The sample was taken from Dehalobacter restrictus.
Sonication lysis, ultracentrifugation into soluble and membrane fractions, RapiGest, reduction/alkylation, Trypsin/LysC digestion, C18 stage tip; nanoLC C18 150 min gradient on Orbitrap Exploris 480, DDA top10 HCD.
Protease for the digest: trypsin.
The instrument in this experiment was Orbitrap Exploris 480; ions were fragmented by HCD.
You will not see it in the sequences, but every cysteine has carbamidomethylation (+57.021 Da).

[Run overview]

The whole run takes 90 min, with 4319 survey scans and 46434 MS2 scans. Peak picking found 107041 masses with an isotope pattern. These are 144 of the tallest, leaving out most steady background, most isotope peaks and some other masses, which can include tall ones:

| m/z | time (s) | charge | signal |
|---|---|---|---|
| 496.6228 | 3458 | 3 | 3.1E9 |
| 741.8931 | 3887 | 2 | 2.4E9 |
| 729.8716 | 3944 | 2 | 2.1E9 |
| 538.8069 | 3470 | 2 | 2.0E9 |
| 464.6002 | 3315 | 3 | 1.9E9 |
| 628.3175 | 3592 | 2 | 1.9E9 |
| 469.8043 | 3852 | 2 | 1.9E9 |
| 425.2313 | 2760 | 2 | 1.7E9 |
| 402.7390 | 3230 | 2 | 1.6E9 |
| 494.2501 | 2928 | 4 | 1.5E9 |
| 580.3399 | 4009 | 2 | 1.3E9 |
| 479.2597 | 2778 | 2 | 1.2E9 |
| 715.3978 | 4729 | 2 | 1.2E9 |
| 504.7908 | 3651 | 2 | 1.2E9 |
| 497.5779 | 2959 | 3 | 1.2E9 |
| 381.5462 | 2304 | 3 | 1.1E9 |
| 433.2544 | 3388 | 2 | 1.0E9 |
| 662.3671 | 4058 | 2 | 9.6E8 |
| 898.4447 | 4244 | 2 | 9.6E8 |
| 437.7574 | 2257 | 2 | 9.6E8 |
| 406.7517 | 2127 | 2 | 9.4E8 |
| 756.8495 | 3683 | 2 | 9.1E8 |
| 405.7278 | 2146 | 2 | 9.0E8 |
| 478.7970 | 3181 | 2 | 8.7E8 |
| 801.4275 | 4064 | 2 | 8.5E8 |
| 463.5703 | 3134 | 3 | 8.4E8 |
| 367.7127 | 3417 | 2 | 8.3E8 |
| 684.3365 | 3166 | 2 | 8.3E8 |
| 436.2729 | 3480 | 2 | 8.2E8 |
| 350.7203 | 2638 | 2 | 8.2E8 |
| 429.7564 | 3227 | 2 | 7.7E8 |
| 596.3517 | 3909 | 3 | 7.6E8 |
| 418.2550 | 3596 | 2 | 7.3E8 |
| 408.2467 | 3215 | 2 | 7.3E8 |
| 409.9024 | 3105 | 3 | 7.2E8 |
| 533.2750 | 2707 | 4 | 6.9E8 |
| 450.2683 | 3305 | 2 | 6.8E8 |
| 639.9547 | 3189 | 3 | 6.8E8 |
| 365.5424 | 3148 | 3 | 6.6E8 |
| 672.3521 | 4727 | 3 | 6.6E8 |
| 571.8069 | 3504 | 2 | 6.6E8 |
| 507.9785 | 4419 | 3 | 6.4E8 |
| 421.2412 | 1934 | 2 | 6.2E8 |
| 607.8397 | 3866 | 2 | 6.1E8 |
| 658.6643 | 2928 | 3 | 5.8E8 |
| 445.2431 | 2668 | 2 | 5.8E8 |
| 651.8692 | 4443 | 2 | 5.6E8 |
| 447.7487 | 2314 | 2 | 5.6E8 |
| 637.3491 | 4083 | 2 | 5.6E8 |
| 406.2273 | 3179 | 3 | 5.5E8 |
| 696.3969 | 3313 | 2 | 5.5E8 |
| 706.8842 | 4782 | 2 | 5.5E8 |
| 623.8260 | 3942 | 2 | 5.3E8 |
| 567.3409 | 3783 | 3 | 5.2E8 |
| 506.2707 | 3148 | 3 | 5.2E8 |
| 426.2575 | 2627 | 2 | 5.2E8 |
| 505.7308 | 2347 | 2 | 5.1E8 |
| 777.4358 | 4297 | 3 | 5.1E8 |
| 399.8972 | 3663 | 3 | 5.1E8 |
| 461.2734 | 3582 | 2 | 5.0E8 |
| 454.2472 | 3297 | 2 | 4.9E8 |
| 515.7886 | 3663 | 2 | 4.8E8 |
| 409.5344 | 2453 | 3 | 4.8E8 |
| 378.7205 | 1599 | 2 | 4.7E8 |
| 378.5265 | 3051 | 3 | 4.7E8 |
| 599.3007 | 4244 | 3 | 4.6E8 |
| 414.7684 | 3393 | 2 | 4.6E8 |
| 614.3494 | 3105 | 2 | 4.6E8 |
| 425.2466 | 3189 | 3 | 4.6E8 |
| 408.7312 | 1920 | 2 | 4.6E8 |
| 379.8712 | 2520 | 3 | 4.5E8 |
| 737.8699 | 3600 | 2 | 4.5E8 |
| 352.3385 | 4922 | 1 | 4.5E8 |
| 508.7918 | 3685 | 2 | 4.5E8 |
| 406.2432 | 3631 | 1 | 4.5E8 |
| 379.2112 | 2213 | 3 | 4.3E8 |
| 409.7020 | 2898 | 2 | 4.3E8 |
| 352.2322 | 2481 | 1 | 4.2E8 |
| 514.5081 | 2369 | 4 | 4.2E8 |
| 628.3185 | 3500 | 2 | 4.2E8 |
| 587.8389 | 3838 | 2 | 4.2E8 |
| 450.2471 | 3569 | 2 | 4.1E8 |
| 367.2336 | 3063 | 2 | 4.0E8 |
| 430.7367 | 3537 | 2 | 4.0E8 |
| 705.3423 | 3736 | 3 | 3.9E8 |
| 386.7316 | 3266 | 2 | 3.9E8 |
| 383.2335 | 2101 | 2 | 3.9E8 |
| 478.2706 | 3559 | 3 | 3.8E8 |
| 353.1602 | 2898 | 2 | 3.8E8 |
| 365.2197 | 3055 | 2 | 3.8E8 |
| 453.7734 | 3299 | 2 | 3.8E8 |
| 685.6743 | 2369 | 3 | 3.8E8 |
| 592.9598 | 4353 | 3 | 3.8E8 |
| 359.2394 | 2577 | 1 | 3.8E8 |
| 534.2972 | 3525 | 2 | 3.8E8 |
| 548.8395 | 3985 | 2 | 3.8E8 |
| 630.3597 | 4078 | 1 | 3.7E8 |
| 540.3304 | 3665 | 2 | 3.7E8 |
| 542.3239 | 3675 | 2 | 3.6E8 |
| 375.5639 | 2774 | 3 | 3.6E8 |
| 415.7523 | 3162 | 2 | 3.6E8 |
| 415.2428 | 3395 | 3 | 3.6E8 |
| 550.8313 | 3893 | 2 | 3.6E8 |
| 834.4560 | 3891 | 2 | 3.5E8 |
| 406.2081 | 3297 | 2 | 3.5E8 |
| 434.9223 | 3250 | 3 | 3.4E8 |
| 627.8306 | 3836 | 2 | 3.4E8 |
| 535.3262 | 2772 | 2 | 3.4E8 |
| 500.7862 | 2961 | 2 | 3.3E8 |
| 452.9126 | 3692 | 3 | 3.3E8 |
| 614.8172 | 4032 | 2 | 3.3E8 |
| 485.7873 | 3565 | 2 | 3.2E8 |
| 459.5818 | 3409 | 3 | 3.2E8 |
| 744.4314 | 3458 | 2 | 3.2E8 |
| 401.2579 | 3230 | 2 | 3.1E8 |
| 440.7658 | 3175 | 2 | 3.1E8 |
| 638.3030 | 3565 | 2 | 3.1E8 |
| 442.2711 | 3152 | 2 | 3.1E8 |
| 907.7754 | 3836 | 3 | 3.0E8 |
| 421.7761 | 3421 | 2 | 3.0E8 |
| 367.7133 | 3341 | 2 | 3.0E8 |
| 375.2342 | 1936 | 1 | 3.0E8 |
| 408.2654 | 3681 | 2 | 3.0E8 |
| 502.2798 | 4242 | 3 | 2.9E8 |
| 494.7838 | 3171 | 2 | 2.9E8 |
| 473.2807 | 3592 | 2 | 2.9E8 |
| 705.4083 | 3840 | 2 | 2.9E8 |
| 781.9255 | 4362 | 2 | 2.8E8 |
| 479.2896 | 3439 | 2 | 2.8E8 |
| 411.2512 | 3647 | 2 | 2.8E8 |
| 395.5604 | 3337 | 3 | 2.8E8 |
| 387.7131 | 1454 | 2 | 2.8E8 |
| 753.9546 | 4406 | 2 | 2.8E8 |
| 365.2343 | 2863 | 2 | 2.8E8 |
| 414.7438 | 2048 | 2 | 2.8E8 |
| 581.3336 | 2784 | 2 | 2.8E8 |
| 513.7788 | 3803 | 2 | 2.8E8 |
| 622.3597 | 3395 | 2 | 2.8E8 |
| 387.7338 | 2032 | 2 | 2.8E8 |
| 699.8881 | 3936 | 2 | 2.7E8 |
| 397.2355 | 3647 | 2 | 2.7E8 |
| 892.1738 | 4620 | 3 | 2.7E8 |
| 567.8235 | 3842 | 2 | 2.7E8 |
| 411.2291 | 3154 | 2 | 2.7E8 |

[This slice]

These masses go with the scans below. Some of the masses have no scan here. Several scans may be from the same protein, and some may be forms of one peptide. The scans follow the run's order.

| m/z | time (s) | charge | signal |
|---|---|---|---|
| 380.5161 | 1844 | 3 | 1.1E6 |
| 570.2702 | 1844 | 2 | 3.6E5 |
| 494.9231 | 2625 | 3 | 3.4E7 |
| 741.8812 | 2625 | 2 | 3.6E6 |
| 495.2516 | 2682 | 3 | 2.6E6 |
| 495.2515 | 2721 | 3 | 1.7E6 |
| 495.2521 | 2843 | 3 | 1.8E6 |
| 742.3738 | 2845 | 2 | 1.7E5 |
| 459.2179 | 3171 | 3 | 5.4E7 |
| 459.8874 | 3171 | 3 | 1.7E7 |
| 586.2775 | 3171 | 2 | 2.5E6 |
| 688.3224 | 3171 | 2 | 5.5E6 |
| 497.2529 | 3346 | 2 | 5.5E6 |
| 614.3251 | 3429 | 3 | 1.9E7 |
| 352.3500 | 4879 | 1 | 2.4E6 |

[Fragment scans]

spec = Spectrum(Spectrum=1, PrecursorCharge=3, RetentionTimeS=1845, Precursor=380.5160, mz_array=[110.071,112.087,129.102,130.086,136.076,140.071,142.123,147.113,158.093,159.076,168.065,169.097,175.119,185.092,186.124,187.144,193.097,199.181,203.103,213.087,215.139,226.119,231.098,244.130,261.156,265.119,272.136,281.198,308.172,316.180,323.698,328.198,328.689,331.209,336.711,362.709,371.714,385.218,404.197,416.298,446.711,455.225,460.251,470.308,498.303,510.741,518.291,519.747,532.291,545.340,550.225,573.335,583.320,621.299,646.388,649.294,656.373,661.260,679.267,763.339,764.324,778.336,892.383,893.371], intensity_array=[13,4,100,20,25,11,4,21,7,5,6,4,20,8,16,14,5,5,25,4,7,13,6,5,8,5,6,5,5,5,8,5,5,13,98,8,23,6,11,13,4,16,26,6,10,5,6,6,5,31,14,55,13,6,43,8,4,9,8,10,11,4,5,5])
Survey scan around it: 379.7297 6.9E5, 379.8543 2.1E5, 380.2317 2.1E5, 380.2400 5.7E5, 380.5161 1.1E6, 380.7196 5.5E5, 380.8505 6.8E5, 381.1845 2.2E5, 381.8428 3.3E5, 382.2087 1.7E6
ID: TEYDRDVNK
Conf.: very strong
Alternative assignments: n/a
Protein: Homoserine O-acetyltransferase (metA, A0A857DKD8)
Annotated peaks: 112.087 [immonium R-NH3], 129.102 [y1-H2O], 130.086 [y1-NH3], 136.076 [immonium Y], 147.113 [y1], 203.103 [a2], 213.087 [b2-H2O], 231.098 [b2], 244.130 [y2-NH3], 261.156 [y2], 316.180 [y5^2], 446.711 [y7-NH3^2], 455.225 [y7^2], 510.741 [y8-H2O^2], 519.747 [y8^2]

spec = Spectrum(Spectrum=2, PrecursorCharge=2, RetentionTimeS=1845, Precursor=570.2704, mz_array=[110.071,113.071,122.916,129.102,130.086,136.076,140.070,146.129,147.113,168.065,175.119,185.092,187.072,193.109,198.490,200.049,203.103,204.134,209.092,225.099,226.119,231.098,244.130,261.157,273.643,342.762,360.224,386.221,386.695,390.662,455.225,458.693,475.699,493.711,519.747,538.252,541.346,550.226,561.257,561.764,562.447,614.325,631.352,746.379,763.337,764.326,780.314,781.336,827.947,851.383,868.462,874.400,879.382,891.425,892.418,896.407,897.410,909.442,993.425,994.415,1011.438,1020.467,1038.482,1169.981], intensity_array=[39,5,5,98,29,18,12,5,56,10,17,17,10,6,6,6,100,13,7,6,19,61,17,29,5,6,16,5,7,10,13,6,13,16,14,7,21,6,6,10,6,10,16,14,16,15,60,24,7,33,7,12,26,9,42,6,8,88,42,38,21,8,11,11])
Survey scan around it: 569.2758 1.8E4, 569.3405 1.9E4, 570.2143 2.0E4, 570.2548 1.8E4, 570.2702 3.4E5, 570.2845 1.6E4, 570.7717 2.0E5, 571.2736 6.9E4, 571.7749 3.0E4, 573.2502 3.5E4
The same neutral mass as scan 1, at another charge and at about the same time. Shared peaks include that scan's b2, y1, y2, y7^2 and y8^2.
ID: TEYDRDVNK
Conf.: very strong
Alternative assignments: n/a
Protein: Homoserine O-acetyltransferase (metA, A0A857DKD8)
Annotated peaks: 129.102 [y1-H2O], 130.086 [y1-NH3], 136.076 [immonium Y], 147.113 [y1], 203.103 [a2], 231.098 [b2], 244.130 [y2-NH3], 261.157 [y2], 360.224 [y3], 390.662 [b6^2], 455.225 [y7^2], 519.747 [y8^2], 550.226 [internal-YDRD], 614.325 [y5-NH3], 631.352 [y5], 746.379 [y6], 780.314 [b6], 879.382 [b7], 891.425 [y7-H2O], 892.418 [y7-NH3], 909.442 [y7], 993.425 [b8], 1020.467 [y8-H2O], 1038.482 [y8]

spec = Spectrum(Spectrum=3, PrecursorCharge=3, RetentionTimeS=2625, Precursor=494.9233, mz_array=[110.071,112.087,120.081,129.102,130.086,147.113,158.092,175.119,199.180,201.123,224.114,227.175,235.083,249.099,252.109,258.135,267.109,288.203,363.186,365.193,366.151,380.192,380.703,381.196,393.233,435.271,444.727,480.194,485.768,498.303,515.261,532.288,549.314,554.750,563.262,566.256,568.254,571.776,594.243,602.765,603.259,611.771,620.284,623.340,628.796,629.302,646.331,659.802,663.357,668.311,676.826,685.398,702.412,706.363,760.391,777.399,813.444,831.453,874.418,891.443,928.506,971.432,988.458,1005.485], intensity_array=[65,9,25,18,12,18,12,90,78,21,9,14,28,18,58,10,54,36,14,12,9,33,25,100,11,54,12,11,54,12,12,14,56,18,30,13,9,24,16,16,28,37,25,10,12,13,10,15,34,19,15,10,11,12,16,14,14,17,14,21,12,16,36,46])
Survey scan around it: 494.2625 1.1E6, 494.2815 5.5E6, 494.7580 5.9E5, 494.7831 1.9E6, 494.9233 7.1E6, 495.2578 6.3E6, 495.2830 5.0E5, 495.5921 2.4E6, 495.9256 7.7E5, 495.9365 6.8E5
ID: IINHNNNNNFLR
Conf.: very strong
Alternative assignments: n/a
Protein: Homoserine O-acetyltransferase (metA, A0A857DKD8)
Annotated peaks: 110.071 [immonium H], 112.087 [immonium R-NH3], 120.081 [immonium F], 158.092 [y1-NH3], 175.119 [y1], 199.180 [a2], 224.114 [internal-NH-CO], 227.175 [b2], 252.109 [internal-NH], 288.203 [y2], 365.193 [internal-INH], 366.151 [internal-NHN], 435.271 [y3], 480.194 [internal-NHNN], 532.288 [y4-NH3], 549.314 [y4], 563.262 [y9-NH3^2], 571.776 [y9^2], 620.284 [y10-NH3^2], 628.796 [y10^2], 629.302 [y10^2 M+1], 646.331 [y5-NH3], 663.357 [y5], 676.826 [y11-NH3^2], 706.363 [b6], 777.399 [y6], 874.418 [y7-NH3], 891.443 [y7], 988.458 [y8-NH3], 1005.485 [y8]

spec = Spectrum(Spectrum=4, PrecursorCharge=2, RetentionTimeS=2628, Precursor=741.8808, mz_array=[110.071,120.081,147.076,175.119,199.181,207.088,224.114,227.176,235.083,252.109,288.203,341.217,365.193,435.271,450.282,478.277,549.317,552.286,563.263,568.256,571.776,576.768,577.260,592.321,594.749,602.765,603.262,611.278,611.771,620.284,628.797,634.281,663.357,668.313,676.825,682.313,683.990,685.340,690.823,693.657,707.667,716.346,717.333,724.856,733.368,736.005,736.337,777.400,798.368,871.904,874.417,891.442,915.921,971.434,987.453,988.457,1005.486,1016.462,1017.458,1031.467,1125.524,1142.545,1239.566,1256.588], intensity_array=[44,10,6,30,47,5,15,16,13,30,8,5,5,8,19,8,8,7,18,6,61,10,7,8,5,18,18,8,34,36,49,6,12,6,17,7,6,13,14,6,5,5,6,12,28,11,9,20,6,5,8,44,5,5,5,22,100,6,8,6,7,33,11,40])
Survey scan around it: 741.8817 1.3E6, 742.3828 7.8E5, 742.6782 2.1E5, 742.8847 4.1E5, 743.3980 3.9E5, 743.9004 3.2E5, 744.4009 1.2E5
The same neutral mass as scan 3, in a different charge state and at about the same time. Shared peaks include that scan's y3, y4, y5, y6, y7, y8, y9^2 and y10^2.
ID: IINHNNNNNFLR
Conf.: very strong
Alternative assignments: n/a
Protein: Homoserine O-acetyltransferase (metA, A0A857DKD8)
Annotated peaks: 110.071 [immonium H], 120.081 [immonium F], 175.119 [y1], 199.181 [a2], 224.114 [internal-NH-CO], 227.176 [b2], 252.109 [internal-NH], 288.203 [y2], 341.217 [b3], 365.193 [internal-INH], 435.271 [y3], 450.282 [a4], 478.277 [b4], 549.317 [y4], 563.263 [y9-NH3^2], 571.776 [y9^2], 592.321 [b5], 620.284 [y10-NH3^2], 628.797 [y10^2], 663.357 [y5], 676.825 [y11-NH3^2], 685.340 [y11^2], 733.368 [p-NH3^2], 777.400 [y6], 874.417 [y7-NH3], 891.442 [y7], 988.457 [y8-NH3], 1005.486 [y8], 1031.467 [b9-NH3], 1125.524 [y9-NH3], 1142.545 [y9], 1239.566 [y10-NH3], 1256.588 [y10]

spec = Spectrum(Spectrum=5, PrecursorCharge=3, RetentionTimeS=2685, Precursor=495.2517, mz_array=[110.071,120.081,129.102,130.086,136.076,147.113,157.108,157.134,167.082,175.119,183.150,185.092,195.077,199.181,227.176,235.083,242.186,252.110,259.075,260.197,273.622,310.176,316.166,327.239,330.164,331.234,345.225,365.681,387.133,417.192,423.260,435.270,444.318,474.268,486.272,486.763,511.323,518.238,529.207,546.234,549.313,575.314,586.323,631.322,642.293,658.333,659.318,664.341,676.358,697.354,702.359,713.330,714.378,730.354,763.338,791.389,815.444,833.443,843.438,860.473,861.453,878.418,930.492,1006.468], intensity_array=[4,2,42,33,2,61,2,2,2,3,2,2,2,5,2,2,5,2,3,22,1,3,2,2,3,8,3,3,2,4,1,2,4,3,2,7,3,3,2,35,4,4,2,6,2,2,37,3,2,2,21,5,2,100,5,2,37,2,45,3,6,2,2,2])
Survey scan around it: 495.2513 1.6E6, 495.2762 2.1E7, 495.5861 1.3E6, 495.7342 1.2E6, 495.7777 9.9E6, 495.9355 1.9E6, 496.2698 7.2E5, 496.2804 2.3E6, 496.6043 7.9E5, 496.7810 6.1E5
Compared with scan 3, the neutral mass is about 0.99 Da heavier. The peaks in common include that scan's b2, y1, y3 and y4. Shifted by that mass: scan 3's y5 to 664.341, y8 to 1006.468.
ID: IINHNNNN[+0.9840]NFLR
Conf.: weak
Alternative assignments: IINHN[+0.9840]NNNNFLR [very weak]
Positional isomers that this scan does not fully resolve.
Protein: Homoserine O-acetyltransferase (metA, A0A857DKD8), if the peptide is right
Annotated peaks, assuming the first: 110.071 [immonium H], 120.081 [immonium F], 157.108 [y1-H2O], 175.119 [y1], 199.181 [a2], 227.176 [b2], 435.270 [y3], 549.313 [y4], 664.341 [y5], 1006.468 [y8]

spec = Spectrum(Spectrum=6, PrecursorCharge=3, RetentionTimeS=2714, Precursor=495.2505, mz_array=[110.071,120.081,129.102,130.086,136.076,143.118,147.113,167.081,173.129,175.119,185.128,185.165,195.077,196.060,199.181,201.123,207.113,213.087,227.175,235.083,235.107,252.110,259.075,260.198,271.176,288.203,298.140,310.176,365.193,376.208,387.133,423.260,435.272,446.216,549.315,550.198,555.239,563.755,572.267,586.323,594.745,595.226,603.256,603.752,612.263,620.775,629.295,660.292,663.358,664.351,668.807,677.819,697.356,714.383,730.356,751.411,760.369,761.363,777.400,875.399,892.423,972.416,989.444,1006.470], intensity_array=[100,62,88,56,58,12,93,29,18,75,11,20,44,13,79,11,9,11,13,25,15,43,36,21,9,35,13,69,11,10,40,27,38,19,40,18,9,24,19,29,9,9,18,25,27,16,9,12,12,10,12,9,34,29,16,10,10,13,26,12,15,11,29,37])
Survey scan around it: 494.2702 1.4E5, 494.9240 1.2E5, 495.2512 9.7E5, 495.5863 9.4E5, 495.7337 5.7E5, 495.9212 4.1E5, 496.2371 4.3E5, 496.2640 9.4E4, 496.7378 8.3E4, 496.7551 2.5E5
Relative to scan 3, the neutral mass is about 0.98 Da heavier. Shared peaks include that scan's b2, y1, y2, y3, y4, y5 and y6. Moved by the same mass, divided by the ion's charge: that scan's y7 to 892.423, y8 to 1006.470, y9^2 to 572.267, y10^2 to 629.295.
ID: IINHNN[+0.9840]NNNFLR
Conf.: strong
Alternative assignments: IINHNNN[+0.9840]NNFLR [very weak]
Positional isomers that this scan does not fully resolve.
Protein: Homoserine O-acetyltransferase (metA, A0A857DKD8)
Annotated peaks, assuming the first: 110.071 [immonium H], 120.081 [immonium F], 175.119 [y1], 199.181 [a2], 227.175 [b2], 271.176 [y2-NH3], 288.203 [y2], 365.193 [internal-INH], 435.272 [y3], 549.315 [y4], 563.755 [y9-NH3^2], 572.267 [y9^2], 620.775 [y10-NH3^2], 629.295 [y10^2], 663.358 [y5], 760.369 [y6-NH3], 777.400 [y6], 875.399 [y7-NH3], 892.423 [y7], 989.444 [y8-NH3], 1006.470 [y8]

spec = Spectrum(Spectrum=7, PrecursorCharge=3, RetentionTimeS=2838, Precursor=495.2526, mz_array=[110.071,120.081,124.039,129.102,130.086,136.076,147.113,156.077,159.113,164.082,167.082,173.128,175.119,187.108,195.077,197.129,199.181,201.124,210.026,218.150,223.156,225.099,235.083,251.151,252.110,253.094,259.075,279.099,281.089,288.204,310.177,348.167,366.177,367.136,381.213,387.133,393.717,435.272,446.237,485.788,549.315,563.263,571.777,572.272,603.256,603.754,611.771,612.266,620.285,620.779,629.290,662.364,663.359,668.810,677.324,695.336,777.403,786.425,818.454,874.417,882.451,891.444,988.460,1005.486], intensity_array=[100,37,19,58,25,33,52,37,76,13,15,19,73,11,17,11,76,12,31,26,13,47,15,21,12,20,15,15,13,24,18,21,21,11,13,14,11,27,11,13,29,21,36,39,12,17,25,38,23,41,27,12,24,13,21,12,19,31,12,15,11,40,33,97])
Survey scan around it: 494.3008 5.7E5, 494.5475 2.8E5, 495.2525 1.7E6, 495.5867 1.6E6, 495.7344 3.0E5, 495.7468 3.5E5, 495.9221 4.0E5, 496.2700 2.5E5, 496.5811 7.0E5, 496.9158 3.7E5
The same precursor as scan 6, but 2 min later. A modification may sit on another residue here, which would move the fragments between the two sites. Shared peaks include that scan's y1, y2, y3, y4, y5, y6 and y10^2.
ID: IIN[+0.9840]HNNNNNFLR
Conf.: strong
Alternative assignments: n/a
Protein: Homoserine O-acetyltransferase (metA, A0A857DKD8)
Annotated peaks: 110.071 [immonium H], 120.081 [immonium F], 175.119 [y1], 199.181 [a2], 225.099 [internal-N[+0.9840]H-CO], 252.110 [internal-HN], 253.094 [internal-N[+0.9840]H], 288.204 [y2], 366.177 [internal-IN[+0.9840]H], 367.136 [internal-N[+0.9840]HN], 435.272 [y3], 549.315 [y4], 563.263 [y9-NH3^2], 571.777 [y9^2], 620.779 [y10-NH3^2], 629.290 [y10^2], 663.359 [y5], 677.324 [y11-NH3^2], 777.403 [y6], 874.417 [y7-NH3], 891.444 [y7], 988.460 [y8-NH3], 1005.486 [y8]

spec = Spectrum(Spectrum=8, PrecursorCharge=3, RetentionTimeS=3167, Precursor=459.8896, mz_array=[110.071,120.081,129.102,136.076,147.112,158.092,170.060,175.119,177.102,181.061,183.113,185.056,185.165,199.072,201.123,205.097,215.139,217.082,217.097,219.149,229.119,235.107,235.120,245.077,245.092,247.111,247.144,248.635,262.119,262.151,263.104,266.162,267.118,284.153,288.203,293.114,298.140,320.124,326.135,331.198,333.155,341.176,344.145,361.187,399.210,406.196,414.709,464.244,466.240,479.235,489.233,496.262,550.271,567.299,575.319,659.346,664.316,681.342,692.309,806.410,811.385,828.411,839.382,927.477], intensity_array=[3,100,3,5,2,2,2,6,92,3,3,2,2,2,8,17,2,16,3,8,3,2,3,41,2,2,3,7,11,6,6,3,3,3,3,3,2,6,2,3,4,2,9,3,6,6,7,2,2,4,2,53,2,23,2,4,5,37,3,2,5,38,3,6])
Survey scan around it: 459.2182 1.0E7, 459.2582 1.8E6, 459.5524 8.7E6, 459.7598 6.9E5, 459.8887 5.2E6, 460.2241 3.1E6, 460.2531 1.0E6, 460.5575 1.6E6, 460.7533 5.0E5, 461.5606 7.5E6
ID: GFDEVFNAPHSR isolated at M+2
Conf.: strong
Alternative assignments: n/a
Protein: Homoserine O-acetyltransferase (metA, A0A857DKD8)
Annotated peaks: 110.071 [immonium H], 120.081 [immonium F], 158.092 [y1-NH3], 175.119 [y1], 177.102 [a2], 201.123 [internal-EV-CO], 205.097 [b2], 217.082 [internal-DE-CO], 219.149 [internal-VF-CO], 229.119 [internal-EV], 235.107 [internal-FD-CO], 235.120 [internal-PH], 245.077 [internal-DE], 247.144 [internal-VF], 248.635 [y4^2], 262.119 [internal-FN], 262.151 [y2], 263.104 [internal-FD], 284.153 [y5^2], 320.124 [b3], 326.135 [internal-DEV-H2O], 333.155 [internal-FNA], 341.176 [y6^2], 344.145 [internal-DEV], 361.187 [internal-VFN], 399.210 [y3], 406.196 [y7-NH3^2], 414.709 [y7^2], 464.244 [y8^2], 479.235 [y4-NH3], 496.262 [y4], 550.271 [y5-NH3], 567.299 [y5], 664.316 [y6-NH3], 681.342 [y6], 811.385 [y7-NH3], 828.411 [y7], 927.477 [y8]

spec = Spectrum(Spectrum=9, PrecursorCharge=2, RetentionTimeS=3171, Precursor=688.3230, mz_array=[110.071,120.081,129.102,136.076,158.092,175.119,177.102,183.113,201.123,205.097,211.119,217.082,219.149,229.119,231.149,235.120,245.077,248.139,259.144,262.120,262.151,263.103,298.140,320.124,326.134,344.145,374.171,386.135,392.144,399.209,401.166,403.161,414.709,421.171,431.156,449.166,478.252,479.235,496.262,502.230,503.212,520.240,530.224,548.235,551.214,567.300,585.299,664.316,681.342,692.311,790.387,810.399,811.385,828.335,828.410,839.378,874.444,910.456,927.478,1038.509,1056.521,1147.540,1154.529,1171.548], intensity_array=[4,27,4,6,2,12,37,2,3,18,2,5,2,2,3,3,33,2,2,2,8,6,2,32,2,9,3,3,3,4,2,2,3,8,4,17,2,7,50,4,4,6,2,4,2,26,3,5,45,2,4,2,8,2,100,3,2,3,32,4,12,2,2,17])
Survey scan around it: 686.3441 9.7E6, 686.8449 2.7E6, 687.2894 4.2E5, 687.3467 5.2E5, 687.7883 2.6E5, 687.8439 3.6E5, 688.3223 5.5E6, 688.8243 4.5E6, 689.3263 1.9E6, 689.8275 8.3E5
ID: GFDEVFNAPHSR
Conf.: very strong
Alternative assignments: n/a
Protein: Homoserine O-acetyltransferase (metA, A0A857DKD8)
Annotated peaks: 110.071 [immonium H], 120.081 [immonium F], 158.092 [y1-NH3], 175.119 [y1], 177.102 [a2], 201.123 [internal-EV-CO], 205.097 [b2], 217.082 [internal-DE-CO], 229.119 [internal-EV], 235.120 [internal-PH], 245.077 [internal-DE], 262.120 [internal-FN], 262.151 [y2], 263.103 [internal-FD], 320.124 [b3], 326.134 [internal-DEV-H2O], 344.145 [internal-DEV], 392.144 [internal-FDE], 399.209 [y3], 414.709 [y7^2], 421.171 [a4], 431.156 [b4-H2O], 449.166 [b4], 478.252 [y4-H2O], 479.235 [y4-NH3], 496.262 [y4], 520.240 [a5], 530.224 [b5-H2O], 548.235 [b5], 567.300 [y5], 664.316 [y6-NH3], 681.342 [y6], 810.399 [y7-H2O], 811.385 [y7-NH3], 828.410 [y7], 910.456 [y8-NH3], 927.478 [y8], 1038.509 [y9-H2O], 1056.521 [y9], 1154.529 [y10-NH3], 1171.548 [y10]
Likely co-fragmented peptide: ARLEDAAFYYR, 2+, precursor 687.84. Ions: 585.299 [b5], 790.387 [y6], 874.444 [b8], 1147.540 [y9]

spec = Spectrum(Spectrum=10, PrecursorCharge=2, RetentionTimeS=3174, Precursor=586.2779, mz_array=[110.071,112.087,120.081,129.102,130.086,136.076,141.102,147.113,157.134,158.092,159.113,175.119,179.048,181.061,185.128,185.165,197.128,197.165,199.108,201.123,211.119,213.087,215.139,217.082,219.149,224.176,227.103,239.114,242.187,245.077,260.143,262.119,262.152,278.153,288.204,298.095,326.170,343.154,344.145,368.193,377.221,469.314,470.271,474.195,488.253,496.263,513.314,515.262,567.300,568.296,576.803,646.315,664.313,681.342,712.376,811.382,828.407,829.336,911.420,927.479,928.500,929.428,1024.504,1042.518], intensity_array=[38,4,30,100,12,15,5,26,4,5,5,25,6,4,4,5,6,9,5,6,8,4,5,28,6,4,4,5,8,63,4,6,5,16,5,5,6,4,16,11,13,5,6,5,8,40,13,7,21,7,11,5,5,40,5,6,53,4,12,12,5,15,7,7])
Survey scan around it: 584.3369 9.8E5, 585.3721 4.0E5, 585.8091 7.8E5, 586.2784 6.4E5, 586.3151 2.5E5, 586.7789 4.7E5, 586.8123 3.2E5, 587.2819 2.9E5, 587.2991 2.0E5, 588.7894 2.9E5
Compared with scan 9, the neutral mass is about 204.09 Da lighter. The two peak together, so the shorter may have broken off the longer in the ion source. Shared peaks include that scan's y1, y2, y4, y5, y6, y7 and y8. Shifted by that mass: scan 9's b4 to 245.077 (b2 here), b5 to 344.145 (b3 here).
ID: DEVFNAPHSR
Conf.: very strong
Alternative assignments: n/a
Protein: Homoserine O-acetyltransferase (metA, A0A857DKD8)
Annotated peaks: 110.071 [immonium H], 112.087 [immonium R-NH3], 120.081 [immonium F], 158.092 [y1-NH3], 175.119 [y1], 217.082 [a2], 245.077 [b2], 262.119 [internal-FN], 262.152 [y2], 344.145 [b3], 496.263 [y4], 567.300 [y5], 664.313 [y6-NH3], 681.342 [y6], 811.382 [y7-NH3], 828.407 [y7], 927.479 [y8]

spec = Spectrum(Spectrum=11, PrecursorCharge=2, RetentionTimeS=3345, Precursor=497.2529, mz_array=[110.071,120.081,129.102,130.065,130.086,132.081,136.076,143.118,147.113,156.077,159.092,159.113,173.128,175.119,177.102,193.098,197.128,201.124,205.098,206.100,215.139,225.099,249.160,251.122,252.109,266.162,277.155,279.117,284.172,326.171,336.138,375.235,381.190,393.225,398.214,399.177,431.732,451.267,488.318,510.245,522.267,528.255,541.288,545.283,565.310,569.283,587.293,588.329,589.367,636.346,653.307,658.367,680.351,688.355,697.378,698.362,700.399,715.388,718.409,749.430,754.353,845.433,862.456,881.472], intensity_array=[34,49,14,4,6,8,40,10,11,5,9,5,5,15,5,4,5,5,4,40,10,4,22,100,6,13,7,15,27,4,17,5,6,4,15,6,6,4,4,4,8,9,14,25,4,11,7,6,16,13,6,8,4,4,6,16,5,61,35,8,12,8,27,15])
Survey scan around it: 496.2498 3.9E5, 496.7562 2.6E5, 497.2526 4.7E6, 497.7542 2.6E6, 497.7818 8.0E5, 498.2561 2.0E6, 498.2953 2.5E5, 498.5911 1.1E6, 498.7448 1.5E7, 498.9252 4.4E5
ID: MFGIFNHK
Conf.: very strong
Alternative assignments: n/a
Protein: Homoserine O-acetyltransferase (metA, A0A857DKD8)
Annotated peaks: 110.071 [immonium H], 120.081 [immonium F], 129.102 [y1-H2O], 130.086 [y1-NH3], 147.113 [y1], 177.102 [internal-FG-CO], 205.098 [internal-FG], 251.122 [a2], 252.109 [internal-NH], 266.162 [y2-H2O], 279.117 [b2], 284.172 [y2], 336.138 [b3], 381.190 [y3-NH3], 398.214 [y3], 399.177 [internal-FNH], 431.732 [y7^2], 528.255 [y4-NH3], 545.283 [y4], 658.367 [y5], 698.362 [y6-NH3], 715.388 [y6], 845.433 [y7-NH3], 862.456 [y7]

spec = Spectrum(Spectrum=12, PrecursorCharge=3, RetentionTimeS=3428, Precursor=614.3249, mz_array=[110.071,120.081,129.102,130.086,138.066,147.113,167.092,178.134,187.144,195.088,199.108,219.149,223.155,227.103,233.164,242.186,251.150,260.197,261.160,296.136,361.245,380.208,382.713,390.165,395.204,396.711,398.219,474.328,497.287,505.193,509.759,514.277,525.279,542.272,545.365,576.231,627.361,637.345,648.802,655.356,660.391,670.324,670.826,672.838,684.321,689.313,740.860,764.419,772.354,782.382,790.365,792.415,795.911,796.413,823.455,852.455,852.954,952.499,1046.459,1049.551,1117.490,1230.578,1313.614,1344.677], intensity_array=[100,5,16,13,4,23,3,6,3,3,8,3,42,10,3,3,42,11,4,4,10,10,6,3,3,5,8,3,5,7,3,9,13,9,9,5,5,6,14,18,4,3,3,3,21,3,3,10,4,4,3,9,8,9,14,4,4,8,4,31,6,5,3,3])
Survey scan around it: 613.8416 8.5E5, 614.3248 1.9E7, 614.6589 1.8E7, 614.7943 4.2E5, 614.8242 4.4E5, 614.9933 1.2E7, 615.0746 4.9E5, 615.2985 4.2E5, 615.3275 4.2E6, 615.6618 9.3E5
ID: HLFVTGHPEYDALTLK
Conf.: very strong
Alternative assignments: n/a
Protein: Homoserine O-acetyltransferase (metA, A0A857DKD8)
Annotated peaks: 110.071 [immonium H], 120.081 [immonium F], 129.102 [y1-H2O], 130.086 [y1-NH3], 147.113 [y1], 167.092 [internal-GH-CO], 195.088 [internal-GH], 199.108 [internal-PE-CO], 223.155 [a2], 227.103 [internal-PE], 233.164 [internal-LF-CO], 242.186 [y2-H2O], 251.150 [b2], 260.197 [y2], 261.160 [internal-LF], 296.136 [internal-TGH], 361.245 [y3], 380.208 [b3-H2O], 390.165 [internal-PEY], 395.204 [internal-VTGH], 396.711 [b7^2], 398.219 [b3], 474.328 [y4], 497.287 [b4], 505.193 [internal-PEYD], 509.759 [b9^2], 525.279 [y9^2], 545.365 [y5], 576.231 [internal-PEYDA], 627.361 [a6], 637.345 [b6-H2O], 648.802 [b11^2], 655.356 [b6], 660.391 [y6], 672.838 [y12^2], 684.321 [b12^2], 689.313 [internal-PEYDAL], 740.860 [b13^2], 764.419 [a7], 782.382 [b14-H2O^2], 792.415 [b7], 795.911 [y14^2], 796.413 [y14^2 M+1], 823.455 [y7], 852.455 [y15^2], 852.954 [y15^2 M+1], 952.499 [y8], 1049.551 [y9], 1344.677 [y12]

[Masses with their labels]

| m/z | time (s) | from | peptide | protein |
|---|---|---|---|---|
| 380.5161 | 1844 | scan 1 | TEYDRDVNK | metA |
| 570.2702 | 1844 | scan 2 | TEYDRDVNK | metA |
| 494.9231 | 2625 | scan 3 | IINHNNNNNFLR | metA |
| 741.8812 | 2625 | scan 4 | IINHNNNNNFLR | metA |
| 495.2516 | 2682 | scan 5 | IINHNNNN[+0.9840]NFLR (uncertain) | metA, if the peptide is right |
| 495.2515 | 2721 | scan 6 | IINHNN[+0.9840]NNNFLR (site uncertain) | metA |
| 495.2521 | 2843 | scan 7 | IIN[+0.9840]HNNNNNFLR | metA |
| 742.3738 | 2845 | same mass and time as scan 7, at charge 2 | IIN[+0.9840]HNNNNNFLR | metA |
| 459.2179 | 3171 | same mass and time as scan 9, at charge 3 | GFDEVFNAPHSR | metA |
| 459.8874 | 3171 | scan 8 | GFDEVFNAPHSR isolated at M+2 | metA |
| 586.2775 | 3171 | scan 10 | DEVFNAPHSR | metA |
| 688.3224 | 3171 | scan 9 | GFDEVFNAPHSR | metA |
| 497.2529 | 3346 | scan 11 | MFGIFNHK | metA |
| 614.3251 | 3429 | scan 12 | HLFVTGHPEYDALTLK | metA |
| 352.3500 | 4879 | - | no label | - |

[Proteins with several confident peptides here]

- Scans 1, 2, 3, 4, 6, 7, 8, 9, 10, 11 and 12: 6 peptides of Homoserine O-acetyltransferase (metA, A0A857DKD8). These scans cover residues 164-195 and 231-255 of its 310 residues. Scan 5 may belong here too.